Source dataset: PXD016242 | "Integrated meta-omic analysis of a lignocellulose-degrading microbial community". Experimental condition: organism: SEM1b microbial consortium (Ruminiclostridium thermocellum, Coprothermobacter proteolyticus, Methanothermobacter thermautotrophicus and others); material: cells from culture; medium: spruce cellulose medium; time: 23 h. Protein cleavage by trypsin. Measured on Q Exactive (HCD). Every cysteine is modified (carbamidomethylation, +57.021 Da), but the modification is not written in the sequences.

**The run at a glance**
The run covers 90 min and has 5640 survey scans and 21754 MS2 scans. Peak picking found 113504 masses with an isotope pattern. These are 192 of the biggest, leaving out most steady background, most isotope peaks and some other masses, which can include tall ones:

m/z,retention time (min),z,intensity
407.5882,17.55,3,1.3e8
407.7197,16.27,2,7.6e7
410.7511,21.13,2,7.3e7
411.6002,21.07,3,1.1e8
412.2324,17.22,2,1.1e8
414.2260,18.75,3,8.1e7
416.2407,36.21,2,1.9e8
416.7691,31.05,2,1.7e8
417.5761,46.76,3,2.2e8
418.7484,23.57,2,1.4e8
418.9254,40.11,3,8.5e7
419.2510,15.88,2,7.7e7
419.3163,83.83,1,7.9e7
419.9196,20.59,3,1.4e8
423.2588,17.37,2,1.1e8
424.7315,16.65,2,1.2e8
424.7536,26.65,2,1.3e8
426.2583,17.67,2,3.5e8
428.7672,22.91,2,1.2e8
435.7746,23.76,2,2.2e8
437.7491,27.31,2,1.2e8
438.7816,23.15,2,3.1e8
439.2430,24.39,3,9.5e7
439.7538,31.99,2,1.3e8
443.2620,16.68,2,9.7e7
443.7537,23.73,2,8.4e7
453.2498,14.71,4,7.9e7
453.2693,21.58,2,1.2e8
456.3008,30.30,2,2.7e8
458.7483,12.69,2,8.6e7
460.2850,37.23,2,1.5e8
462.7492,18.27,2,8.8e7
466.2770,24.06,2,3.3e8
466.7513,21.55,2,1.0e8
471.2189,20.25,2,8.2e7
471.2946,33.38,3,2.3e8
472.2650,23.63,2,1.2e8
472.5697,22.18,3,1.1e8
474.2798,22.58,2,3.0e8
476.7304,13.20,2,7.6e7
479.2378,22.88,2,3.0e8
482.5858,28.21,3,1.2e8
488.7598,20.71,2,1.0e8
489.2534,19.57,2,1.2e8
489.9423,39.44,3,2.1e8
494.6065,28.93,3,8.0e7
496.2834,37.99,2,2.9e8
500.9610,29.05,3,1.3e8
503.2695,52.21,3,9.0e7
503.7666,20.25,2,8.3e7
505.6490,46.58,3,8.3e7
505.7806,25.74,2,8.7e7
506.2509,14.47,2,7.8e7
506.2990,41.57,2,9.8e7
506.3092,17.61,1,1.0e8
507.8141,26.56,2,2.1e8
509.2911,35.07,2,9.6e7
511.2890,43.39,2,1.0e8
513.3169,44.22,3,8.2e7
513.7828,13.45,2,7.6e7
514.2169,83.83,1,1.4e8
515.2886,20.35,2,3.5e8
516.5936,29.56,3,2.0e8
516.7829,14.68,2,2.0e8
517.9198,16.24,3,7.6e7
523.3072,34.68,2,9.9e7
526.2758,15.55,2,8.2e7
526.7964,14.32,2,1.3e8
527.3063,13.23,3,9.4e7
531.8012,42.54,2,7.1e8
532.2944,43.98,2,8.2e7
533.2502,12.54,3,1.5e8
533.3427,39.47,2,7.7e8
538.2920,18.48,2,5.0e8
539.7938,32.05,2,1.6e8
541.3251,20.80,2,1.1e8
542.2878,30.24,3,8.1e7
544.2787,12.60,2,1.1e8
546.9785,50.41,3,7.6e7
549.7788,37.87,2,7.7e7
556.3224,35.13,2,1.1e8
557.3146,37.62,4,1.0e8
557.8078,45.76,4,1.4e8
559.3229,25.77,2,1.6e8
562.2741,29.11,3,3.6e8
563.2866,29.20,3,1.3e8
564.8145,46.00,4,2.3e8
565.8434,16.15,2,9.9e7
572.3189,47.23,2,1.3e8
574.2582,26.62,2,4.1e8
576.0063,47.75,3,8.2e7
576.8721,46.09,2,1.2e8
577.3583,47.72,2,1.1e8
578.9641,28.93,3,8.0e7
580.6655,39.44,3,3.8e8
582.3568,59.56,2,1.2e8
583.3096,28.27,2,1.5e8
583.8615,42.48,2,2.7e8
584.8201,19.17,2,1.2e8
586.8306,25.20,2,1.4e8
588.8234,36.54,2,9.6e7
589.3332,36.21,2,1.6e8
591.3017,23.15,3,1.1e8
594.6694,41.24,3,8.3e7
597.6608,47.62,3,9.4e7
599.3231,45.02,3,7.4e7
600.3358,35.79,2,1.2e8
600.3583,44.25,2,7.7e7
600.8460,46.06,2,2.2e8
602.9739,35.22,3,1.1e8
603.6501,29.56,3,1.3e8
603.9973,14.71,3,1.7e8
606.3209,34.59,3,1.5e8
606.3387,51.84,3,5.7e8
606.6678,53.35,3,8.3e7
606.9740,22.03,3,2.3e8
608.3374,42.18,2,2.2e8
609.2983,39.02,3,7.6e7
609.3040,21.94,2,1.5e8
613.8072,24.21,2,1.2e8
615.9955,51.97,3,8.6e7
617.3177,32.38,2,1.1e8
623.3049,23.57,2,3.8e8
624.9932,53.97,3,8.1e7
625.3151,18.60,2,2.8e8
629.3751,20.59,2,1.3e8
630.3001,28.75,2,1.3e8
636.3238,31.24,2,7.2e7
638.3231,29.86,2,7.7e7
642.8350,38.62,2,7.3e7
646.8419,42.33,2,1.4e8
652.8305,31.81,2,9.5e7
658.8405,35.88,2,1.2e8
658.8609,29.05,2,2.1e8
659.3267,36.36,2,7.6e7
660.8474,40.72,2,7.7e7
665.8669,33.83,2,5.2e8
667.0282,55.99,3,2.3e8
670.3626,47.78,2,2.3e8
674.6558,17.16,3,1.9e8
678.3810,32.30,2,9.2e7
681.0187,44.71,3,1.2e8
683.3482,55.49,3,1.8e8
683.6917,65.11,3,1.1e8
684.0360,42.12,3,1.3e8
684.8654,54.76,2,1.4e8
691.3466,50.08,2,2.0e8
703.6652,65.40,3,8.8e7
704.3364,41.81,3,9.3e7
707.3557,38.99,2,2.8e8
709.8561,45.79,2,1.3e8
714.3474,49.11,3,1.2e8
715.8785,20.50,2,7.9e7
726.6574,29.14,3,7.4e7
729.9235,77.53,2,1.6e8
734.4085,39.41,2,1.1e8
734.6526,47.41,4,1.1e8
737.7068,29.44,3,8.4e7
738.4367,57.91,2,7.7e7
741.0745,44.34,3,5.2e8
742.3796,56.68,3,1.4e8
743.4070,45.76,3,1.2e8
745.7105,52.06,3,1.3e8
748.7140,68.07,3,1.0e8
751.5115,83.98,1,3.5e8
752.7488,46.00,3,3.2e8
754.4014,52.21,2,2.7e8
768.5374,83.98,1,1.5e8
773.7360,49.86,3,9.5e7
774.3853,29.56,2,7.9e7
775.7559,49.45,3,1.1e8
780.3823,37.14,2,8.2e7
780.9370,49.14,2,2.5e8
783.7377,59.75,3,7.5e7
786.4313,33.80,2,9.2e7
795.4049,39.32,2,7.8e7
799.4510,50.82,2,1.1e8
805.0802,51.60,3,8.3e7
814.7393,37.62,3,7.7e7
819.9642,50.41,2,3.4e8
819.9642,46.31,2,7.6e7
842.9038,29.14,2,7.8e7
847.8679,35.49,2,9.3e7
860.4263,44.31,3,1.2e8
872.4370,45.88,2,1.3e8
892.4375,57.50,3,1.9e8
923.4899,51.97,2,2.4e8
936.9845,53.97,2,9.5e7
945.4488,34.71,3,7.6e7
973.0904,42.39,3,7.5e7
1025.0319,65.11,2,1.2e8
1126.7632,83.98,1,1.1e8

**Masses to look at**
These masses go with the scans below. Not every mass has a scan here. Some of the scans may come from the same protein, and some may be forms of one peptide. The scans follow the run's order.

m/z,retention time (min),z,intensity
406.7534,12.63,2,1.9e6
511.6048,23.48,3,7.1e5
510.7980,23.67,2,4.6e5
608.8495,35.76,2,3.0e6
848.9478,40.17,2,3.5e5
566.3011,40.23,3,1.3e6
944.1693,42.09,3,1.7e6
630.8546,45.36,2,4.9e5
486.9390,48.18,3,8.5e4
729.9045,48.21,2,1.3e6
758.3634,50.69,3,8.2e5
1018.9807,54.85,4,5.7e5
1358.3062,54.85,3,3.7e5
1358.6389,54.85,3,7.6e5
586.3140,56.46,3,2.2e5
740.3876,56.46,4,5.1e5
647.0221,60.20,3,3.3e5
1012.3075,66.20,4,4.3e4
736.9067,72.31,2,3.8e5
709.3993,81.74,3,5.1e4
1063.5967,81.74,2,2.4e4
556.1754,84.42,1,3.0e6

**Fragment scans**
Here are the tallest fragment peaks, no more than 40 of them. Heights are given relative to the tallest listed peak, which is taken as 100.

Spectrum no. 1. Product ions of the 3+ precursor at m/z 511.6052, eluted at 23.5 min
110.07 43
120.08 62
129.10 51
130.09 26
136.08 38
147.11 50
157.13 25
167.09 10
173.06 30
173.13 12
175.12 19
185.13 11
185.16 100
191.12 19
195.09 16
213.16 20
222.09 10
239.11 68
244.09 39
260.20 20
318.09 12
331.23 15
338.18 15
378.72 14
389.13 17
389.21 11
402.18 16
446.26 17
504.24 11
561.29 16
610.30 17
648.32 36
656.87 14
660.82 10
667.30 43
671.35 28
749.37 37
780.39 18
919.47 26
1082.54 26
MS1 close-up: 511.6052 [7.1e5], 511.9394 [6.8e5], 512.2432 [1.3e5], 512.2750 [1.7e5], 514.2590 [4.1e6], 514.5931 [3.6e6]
Match: none found

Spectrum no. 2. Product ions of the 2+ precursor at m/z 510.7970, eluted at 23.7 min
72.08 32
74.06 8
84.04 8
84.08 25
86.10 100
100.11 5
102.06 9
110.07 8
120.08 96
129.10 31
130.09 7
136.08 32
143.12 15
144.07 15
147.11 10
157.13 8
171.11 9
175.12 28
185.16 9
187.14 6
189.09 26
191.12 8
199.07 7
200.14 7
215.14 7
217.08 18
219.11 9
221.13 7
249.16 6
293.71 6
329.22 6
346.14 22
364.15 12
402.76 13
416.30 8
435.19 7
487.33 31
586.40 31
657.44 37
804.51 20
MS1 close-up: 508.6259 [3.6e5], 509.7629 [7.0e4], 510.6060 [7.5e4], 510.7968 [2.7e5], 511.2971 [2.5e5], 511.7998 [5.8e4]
Match: DTFAVALKR (0.99)
Explained peaks: 86.10 -> imm(L/I), 120.08 -> imm(F), 657.44 -> y6, 72.08 -> imm(V), 487.33 -> y4, 586.40 -> y5, 175.12 -> y1, 189.09 -> a2, 84.08 -> imm(K-NH3), 346.14 -> b3-H2O, 804.51 -> y7, 217.08 -> b2, 143.12 -> int AV-CO, 402.76 -> y7²⁺, 364.15 -> b3, 219.11 -> int FA, 171.11 -> int AV, 416.30 -> y3, 191.12 -> int FA-CO, 74.06 -> imm(T), 435.19 -> b4, 199.07 -> b2-H2O, 293.71 -> y5²⁺, 329.22 -> y6²⁺

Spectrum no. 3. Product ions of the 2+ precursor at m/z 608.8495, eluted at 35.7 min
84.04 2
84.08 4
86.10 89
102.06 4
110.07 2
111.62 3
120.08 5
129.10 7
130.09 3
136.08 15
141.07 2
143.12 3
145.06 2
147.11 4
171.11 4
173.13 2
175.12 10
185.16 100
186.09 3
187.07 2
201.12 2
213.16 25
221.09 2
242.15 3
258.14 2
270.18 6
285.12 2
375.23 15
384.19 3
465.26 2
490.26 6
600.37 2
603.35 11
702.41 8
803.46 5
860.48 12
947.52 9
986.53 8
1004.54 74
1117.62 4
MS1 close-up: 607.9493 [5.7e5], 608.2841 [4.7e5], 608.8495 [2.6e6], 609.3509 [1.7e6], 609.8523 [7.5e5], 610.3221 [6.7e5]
Match: VIGSGTVLDSIR (0.99)
Explained peaks: 185.16 -> a2, 86.10 -> imm(L/I), 1004.54 -> y10, 213.16 -> b2, 375.23 -> y3, 860.48 -> y8, 603.35 -> y5, 175.12 -> y1, 947.52 -> y9, 986.53 -> y10-H2O, 702.41 -> y6, 270.18 -> b3, 490.26 -> y4, 803.46 -> y7, 171.11 -> int IG, 1117.62 -> y11, 143.12 -> int IG-CO, 173.13 -> int TV-CO, 145.06 -> int GS, 201.12 -> int TV, 258.14 -> int IGS, 465.26 -> y9-H2O²⁺

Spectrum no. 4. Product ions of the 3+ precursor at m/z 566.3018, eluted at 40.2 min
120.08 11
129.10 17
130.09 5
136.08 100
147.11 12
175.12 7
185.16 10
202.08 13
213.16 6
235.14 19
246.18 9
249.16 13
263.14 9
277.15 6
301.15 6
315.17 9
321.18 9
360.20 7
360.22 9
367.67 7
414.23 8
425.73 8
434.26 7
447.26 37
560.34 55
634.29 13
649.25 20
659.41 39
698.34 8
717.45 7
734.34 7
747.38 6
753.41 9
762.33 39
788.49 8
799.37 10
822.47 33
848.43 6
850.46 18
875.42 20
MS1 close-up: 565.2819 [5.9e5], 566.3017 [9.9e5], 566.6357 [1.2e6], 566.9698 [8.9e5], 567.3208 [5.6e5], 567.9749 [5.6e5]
Match: M[Oxidation]EKEDILYVISNVK (0.99)
Explained peaks: 136.08 -> imm(Y), 560.34 -> y5, 659.41 -> y6, 762.33 -> b6, 447.26 -> y4, 822.47 -> y7, 875.42 -> b7, 649.25 -> b5, 235.14 -> int YV-CO, 129.10 -> y1-H2O, 249.16 -> int LY-CO, 202.08 -> int SN, 147.11 -> y1, 185.16 -> int VI-CO, 263.14 -> int YV, 246.18 -> y2, 360.22 -> y3, 315.17 -> int ISN, 698.34 -> b6-CH4SO, 414.23 -> int VISN, 734.34 -> a6, 301.15 -> int SNV, 277.15 -> int LY, 213.16 -> int VI, 130.09 -> y1-NH3

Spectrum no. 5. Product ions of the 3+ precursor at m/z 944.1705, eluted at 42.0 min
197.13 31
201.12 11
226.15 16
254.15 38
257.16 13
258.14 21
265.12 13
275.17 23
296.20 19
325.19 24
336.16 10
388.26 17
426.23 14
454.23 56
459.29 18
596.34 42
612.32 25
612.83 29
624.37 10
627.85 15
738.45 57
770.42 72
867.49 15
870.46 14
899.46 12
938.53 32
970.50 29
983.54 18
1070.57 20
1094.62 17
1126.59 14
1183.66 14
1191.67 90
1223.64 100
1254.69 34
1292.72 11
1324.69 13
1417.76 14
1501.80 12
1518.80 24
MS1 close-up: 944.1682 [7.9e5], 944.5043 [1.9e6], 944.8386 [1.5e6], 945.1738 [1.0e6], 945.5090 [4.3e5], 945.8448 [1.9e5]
Match: not identified

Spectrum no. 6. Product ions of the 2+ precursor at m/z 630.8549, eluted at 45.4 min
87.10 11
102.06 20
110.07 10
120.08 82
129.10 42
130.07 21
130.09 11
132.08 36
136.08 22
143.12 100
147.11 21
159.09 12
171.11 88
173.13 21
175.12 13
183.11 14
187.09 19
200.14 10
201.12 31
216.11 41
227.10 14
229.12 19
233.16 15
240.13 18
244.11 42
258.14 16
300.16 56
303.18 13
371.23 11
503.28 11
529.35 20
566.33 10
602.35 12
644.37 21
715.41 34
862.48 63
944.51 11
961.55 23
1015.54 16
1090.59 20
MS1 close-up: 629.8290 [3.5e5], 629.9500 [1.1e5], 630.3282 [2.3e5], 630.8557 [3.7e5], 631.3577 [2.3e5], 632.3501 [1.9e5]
Match: AVEVFADIIRQ (0.99)
Explained peaks: 143.12 -> a2, 171.11 -> b2, 120.08 -> imm(F), 862.48 -> y7, 300.16 -> b3, 715.41 -> y6, 201.12 -> int VE-CO, 961.55 -> y8, 644.37 -> y5, 529.35 -> y4, 1090.59 -> y9, 102.06 -> imm(E), 229.12 -> int VE, 303.18 -> y2

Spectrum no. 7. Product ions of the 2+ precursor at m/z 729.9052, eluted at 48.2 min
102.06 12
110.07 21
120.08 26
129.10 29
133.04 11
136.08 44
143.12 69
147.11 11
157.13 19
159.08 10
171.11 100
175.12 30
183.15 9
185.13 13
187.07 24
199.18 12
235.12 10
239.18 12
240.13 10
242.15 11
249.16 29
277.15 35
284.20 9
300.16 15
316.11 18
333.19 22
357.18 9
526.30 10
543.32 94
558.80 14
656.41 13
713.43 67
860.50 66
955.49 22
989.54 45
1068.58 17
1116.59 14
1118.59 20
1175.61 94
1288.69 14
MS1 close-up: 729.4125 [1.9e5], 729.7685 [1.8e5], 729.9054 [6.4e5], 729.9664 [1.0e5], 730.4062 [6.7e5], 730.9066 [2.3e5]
Match: VAIGEEFGLPIGTR (0.99)
Explained peaks: 171.11 -> b2, 1175.61 -> y11, 543.32 -> y5, 143.12 -> a2, 713.43 -> y7, 860.50 -> y8, 989.54 -> y9, 175.12 -> y1, 120.08 -> imm(F), 187.07 -> int GE, 333.19 -> y3, 1118.59 -> y10, 157.13 -> int AI-CO, 316.11 -> int GEE, 300.16 -> int IGE, 1288.69 -> y12, 185.13 -> int AI, 656.41 -> y6, 102.06 -> imm(E), 242.15 -> int AIG, 526.30 -> y5-NH3, 159.08 -> int GT, 284.20 -> b3

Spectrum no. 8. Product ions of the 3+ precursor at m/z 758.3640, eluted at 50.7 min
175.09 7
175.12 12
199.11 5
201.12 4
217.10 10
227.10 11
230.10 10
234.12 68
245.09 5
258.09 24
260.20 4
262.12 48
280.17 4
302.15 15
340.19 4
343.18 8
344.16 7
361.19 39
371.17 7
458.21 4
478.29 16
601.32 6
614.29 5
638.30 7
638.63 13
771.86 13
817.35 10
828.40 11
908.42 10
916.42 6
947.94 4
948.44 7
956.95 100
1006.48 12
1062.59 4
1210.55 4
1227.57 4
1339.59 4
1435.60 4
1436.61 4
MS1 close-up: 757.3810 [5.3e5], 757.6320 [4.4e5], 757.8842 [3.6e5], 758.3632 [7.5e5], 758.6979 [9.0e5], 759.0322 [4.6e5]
Match: unassigned

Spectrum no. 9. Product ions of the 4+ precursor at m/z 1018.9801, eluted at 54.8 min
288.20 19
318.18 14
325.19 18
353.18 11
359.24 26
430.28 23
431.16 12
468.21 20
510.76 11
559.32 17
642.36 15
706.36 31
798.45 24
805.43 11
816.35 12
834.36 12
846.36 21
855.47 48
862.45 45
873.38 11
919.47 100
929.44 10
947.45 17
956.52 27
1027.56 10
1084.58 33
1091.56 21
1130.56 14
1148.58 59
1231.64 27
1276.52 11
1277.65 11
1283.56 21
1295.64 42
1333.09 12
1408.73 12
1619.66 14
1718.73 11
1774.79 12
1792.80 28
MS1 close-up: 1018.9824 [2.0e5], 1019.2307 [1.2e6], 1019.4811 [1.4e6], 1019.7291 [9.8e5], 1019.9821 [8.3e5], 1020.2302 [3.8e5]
Match: EAGIDFVNLPDEEFDDPMGEASGAGVIFGATGGVM[Oxidation]EAALR via the M+2 peak (0.85)
Explained peaks: 919.47 -> y9, 1148.58 -> y12, 855.47 -> y9-CH4SO, 862.45 -> y8, 1295.64 -> y13, 1084.58 -> y12-CH4SO, 706.36 -> y6, 1231.64 -> y13-CH4SO, 956.52 -> y10-CH4SO, 359.24 -> y3, 798.45 -> y8-CH4SO, 430.28 -> y4, 1091.56 -> y11, 468.21 -> b5-H2O, 288.20 -> y2, 325.19 -> int NLP, 559.32 -> y5, 642.36 -> y6-CH4SO, 1130.56 -> y12-H2O, 318.18 -> int IFG, 1408.73 -> y14, 805.43 -> y7, 510.76 -> y10²⁺, 353.18 -> b4-H2O, 1027.56 -> y11-CH4SO

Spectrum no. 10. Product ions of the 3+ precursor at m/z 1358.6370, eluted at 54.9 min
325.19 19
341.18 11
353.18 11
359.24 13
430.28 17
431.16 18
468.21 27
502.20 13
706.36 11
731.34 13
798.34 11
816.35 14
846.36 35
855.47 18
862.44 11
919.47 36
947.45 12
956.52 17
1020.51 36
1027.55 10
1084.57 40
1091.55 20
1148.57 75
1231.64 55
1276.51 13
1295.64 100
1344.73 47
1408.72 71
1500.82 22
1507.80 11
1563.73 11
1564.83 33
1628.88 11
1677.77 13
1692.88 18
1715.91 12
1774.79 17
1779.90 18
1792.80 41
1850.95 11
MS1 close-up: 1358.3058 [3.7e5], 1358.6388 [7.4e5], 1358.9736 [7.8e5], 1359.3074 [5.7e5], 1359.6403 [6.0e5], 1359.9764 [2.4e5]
Match: EAGIDFVNLPDEEFDDPMGEASGAGVIFGATGGVM[Oxidation]EAALR via the M+3 peak (0.85) or EAGIDFVN[Deamidated]LPDEEFDDPMGEASGAGVIFGATGGVM[Oxidation]EAALR via the M+2 peak (0.05)
Explained peaks for the leading candidate: 1295.64 -> y13, 1148.57 -> y12, 1408.72 -> y14, 1231.64 -> y13-CH4SO, 1344.73 -> y14-CH4SO, 1084.57 -> y12-CH4SO, 1020.51 -> y10, 919.47 -> y9, 1564.83 -> y16, 468.21 -> b5-H2O, 1500.82 -> y16-CH4SO, 1091.55 -> y11, 325.19 -> int NLP, 1692.88 -> y18, 855.47 -> y9-CH4SO, 1779.90 -> y19, 430.28 -> y4, 956.52 -> y10-CH4SO, 359.24 -> y3, 1715.91 -> y19-CH4SO, 706.36 -> y6, 1628.88 -> y18-CH4SO, 1507.80 -> y15, 862.44 -> y8, 353.18 -> b4-H2O, 1850.95 -> y20, 1027.55 -> y11-CH4SO

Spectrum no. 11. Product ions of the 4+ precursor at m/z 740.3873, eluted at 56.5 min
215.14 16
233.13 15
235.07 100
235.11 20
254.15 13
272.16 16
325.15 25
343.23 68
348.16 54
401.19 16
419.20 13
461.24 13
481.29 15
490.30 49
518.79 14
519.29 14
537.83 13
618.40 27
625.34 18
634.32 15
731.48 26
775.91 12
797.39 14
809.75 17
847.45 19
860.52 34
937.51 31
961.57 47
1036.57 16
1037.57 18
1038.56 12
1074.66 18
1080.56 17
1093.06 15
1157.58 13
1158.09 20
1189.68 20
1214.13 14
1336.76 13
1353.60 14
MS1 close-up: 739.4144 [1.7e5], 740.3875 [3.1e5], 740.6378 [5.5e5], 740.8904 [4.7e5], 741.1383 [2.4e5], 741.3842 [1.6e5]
Match: ALSM[Oxidation]ILEGNEKGDTFFDLTELKFPVK (0.99)
Explained peaks: 235.07 -> int SM[Oxidation], 343.23 -> y3, 348.16 -> int LSM[Oxidation], 490.30 -> y4, 961.57 -> y8, 860.52 -> y7, 618.40 -> y5, 731.48 -> y6, 1189.68 -> y10, 1158.09 -> y20²⁺+i, 847.45 -> y22³⁺, 1074.66 -> y9, 809.75 -> y21³⁺, 272.16 -> b3, 215.14 -> int LT, 401.19 -> b4-H2O, 1093.06 -> y19²⁺, 481.29 -> y8²⁺, 1214.13 -> y21²⁺, 537.83 -> y9²⁺, 461.24 -> int LSM[Oxidation]I, 254.15 -> b3-H2O, 419.20 -> b4, 1336.76 -> y11, 1157.58 -> y20²⁺

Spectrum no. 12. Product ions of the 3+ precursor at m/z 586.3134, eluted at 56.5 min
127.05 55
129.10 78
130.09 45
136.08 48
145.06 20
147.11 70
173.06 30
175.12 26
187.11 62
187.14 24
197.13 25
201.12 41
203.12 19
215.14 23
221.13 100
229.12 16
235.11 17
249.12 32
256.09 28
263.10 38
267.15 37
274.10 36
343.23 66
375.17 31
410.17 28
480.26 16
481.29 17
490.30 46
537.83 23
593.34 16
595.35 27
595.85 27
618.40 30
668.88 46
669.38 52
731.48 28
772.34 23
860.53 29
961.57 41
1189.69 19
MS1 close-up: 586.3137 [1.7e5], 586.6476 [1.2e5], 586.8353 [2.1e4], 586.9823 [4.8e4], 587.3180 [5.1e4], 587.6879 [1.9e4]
Against scan 11, the neutral mass is about 1201.60 Da lighter. Shared peaks include scan 11's y4, y5, y6, y7, y8, y8²⁺, y9²⁺ and y10.
Match: GDTFFDLTELKFPVK (0.99)
Explained peaks: 221.13 -> int TF-CO, 129.10 -> y1-H2O, 147.11 -> y1, 343.23 -> y3, 669.38 -> y11²⁺+i, 668.88 -> y11²⁺, 490.30 -> y4, 130.09 -> y1-NH3, 961.57 -> y8, 201.12 -> int DL-CO, 263.10 -> int FD, 274.10 -> b3, 249.12 -> int TF, 618.40 -> y5, 173.06 -> b2, 860.53 -> y7, 256.09 -> b3-H2O, 731.48 -> y6, 410.17 -> int FFD, 595.85 -> y10²⁺+i, 595.35 -> y10²⁺, 197.13 -> int PV, 187.14 -> int LT-CO, 215.14 -> int LT, 537.83 -> y9²⁺, 145.06 -> a2, 1189.69 -> y10, 481.29 -> y8²⁺, 235.11 -> int FD-CO, 229.12 -> int DL

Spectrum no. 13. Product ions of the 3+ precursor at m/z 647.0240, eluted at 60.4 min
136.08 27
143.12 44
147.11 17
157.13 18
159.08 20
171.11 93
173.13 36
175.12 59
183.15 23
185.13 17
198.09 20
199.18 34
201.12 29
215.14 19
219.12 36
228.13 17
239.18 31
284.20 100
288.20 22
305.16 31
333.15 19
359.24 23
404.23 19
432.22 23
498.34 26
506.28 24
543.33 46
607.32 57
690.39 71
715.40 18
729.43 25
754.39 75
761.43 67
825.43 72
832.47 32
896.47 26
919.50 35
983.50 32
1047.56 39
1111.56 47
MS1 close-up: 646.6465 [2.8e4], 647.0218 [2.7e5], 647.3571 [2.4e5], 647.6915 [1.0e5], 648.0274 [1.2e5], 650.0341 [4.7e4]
Match: VAIIGAGFVGASAAFTM[Oxidation]ALR (0.99)
Explained peaks: 284.20 -> b3, 171.11 -> b2, 754.39 -> y6, 825.43 -> y7, 690.39 -> y6-CH4SO, 761.43 -> y7-CH4SO, 175.12 -> y1, 607.32 -> y5, 1111.56 -> y11, 543.33 -> y5-CH4SO, 143.12 -> a2, 1047.56 -> y11-CH4SO, 919.50 -> y9-CH4SO, 983.50 -> y9, 832.47 -> y8-CH4SO, 896.47 -> y8, 729.43 -> b8, 506.28 -> y4, 359.24 -> y3, 288.20 -> y2, 159.08 -> int AS, 333.15 -> int GAGF, 157.13 -> int AI-CO, 185.13 -> int AI, 228.13 -> int VGA

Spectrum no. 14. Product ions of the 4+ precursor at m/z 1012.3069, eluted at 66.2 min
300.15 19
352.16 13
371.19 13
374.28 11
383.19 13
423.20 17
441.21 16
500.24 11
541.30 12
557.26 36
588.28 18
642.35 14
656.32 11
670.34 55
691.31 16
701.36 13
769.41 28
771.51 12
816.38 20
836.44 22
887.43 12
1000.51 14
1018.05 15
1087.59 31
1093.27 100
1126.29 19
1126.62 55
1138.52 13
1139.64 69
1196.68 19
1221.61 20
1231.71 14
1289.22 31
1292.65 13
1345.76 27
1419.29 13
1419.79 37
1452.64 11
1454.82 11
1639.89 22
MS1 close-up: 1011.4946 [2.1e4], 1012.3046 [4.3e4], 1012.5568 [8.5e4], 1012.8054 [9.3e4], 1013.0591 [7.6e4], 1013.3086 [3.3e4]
Match: not identified

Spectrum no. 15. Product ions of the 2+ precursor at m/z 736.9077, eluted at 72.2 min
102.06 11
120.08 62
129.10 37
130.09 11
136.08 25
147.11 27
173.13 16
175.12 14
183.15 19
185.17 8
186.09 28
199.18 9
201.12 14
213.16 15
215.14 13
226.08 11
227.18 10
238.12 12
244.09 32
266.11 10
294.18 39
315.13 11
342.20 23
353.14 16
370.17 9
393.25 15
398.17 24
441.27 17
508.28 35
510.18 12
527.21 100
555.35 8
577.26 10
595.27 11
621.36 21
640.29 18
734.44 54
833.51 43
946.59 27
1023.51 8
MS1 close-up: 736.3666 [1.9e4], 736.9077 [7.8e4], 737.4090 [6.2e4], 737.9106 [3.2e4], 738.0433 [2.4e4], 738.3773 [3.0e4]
Match: [Gln->pyro-Glu]-QTANELVLIDVFK (0.99)
Explained peaks: 527.21 -> b5, 120.08 -> imm(F), 734.44 -> y6, 833.51 -> y7, 294.18 -> y2, 129.10 -> y1-H2O, 508.28 -> y4, 244.09 -> int NE, 186.09 -> int AN, 147.11 -> y1, 946.59 -> y8, 398.17 -> b4, 342.20 -> int ELV, 621.36 -> y5, 640.29 -> b6, 441.27 -> int VLID, 393.25 -> y3, 213.16 -> int LV, 510.18 -> b5-NH3, 130.09 -> y1-NH3, 226.08 -> int NE-H2O, 315.13 -> int ANE, 102.06 -> imm(E), 227.18 -> int LI, 266.11 -> b3-H2O, 199.18 -> int LI-CO, 370.17 -> a4, 185.17 -> int LV-CO

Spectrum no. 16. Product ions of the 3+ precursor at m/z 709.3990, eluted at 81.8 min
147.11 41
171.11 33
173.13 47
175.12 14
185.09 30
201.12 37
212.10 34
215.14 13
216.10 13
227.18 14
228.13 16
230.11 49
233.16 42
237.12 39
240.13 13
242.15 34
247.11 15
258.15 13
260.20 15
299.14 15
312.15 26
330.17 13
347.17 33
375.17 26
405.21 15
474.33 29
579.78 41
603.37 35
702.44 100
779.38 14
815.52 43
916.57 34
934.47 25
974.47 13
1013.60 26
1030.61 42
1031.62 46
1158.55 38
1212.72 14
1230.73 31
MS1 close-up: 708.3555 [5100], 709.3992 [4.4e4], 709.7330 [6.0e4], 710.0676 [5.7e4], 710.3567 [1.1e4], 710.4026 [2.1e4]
Match: GATYYGIAVSINTIVETLLK (0.99)
Explained peaks: 702.44 -> y6, 230.11 -> b3, 173.13 -> int SI-CO, 1031.62 -> y9+i, 815.52 -> y7, 1030.61 -> y9, 147.11 -> y1, 201.12 -> int SI, 603.37 -> y5, 242.15 -> int GIA, 916.57 -> y8, 212.10 -> b3-H2O, 171.11 -> int GI, 1230.73 -> y11, 474.33 -> y4, 312.15 -> int VET-H2O, 375.17 -> b4-H2O, 228.13 -> int IN, 405.21 -> int YGIA, 260.20 -> y2, 227.18 -> int LL, 779.38 -> b8-H2O, 1212.72 -> y11-H2O, 330.17 -> int VET, 258.15 -> int AVS, 216.10 -> int NT, 240.13 -> int AVS-H2O, 215.14 -> int TI

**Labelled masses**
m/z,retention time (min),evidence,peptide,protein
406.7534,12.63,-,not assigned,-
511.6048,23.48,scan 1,not assigned,-
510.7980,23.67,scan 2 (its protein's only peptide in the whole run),DTFAVALKR,Extracellular solute-binding protein family 1 (A3DDF3) (rests on one peptide)
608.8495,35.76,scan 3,VIGSGTVLDSIR,ldh
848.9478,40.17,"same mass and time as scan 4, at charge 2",M[Oxidation]EKEDILYVISNVK,UDP-4-keto-6-deoxy-N-acetylglucosamine 4-aminotransferase (A3DHJ4)
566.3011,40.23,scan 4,M[Oxidation]EKEDILYVISNVK,UDP-4-keto-6-deoxy-N-acetylglucosamine 4-aminotransferase (A3DHJ4)
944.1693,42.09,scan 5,not assigned,-
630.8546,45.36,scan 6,AVEVFADIIRQ,glyA1
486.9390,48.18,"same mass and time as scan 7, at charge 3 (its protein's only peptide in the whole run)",VAIGEEFGLPIGTR,Fe only hydrogenase 1 (L7VMG5) (rests on one peptide)
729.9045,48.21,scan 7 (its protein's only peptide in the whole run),VAIGEEFGLPIGTR,Fe only hydrogenase 1 (L7VMG5) (rests on one peptide)
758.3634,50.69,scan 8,not assigned,-
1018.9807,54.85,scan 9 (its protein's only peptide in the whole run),EAGIDFVNLPDEEFDDPMGEASGAGVIFGATGGVM[Oxidation]EAALR via the M+2 peak,Fe only hydrogenase 1 (L7VMG5) (rests on one peptide)
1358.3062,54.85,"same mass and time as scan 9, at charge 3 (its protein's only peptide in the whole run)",EAGIDFVNLPDEEFDDPMGEASGAGVIFGATGGVM[Oxidation]EAALR via the M+2 peak,Fe only hydrogenase 1 (L7VMG5) (rests on one peptide)
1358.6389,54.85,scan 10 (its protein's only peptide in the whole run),EAGIDFVNLPDEEFDDPMGEASGAGVIFGATGGVM[Oxidation]EAALR via the M+3 peak,Fe only hydrogenase 1 (L7VMG5) (rests on one peptide)
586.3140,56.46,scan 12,GDTFFDLTELKFPVK,DNA sulfur modification protein DndB (A3DEK4)
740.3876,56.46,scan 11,ALSM[Oxidation]ILEGNEKGDTFFDLTELKFPVK,DNA sulfur modification protein DndB (A3DEK4)
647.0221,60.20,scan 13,VAIIGAGFVGASAAFTM[Oxidation]ALR,ldh
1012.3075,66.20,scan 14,not assigned,-
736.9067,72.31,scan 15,[Gln->pyro-Glu]-QTANELVLIDVFK,ldh
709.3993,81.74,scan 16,GATYYGIAVSINTIVETLLK,ldh
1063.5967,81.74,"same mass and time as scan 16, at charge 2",GATYYGIAVSINTIVETLLK,ldh
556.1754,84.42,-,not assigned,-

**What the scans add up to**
- Scans 3, 13, 15 and 16: 4 peptides of L-lactate dehydrogenase (ldh, A3DCA4, Acetivibrio thermocellus). These scans cover residues 10-42, 144-155 and 232-251 of its 318 residues.
- Scans 7, 9 and 10: 2 peptides of Fe only hydrogenase 1 (Cst_c09440, L7VMG5, Thermoclostridium stercorarium). These scans cover residues 236-249 and 391-430 of its 587 residues.
- Scans 11 and 12: 2 peptides of DNA sulfur modification protein DndB (Cthe_1151, A3DEK4, Acetivibrio thermocellus). These scans cover residues 120-145 of its 355 residues.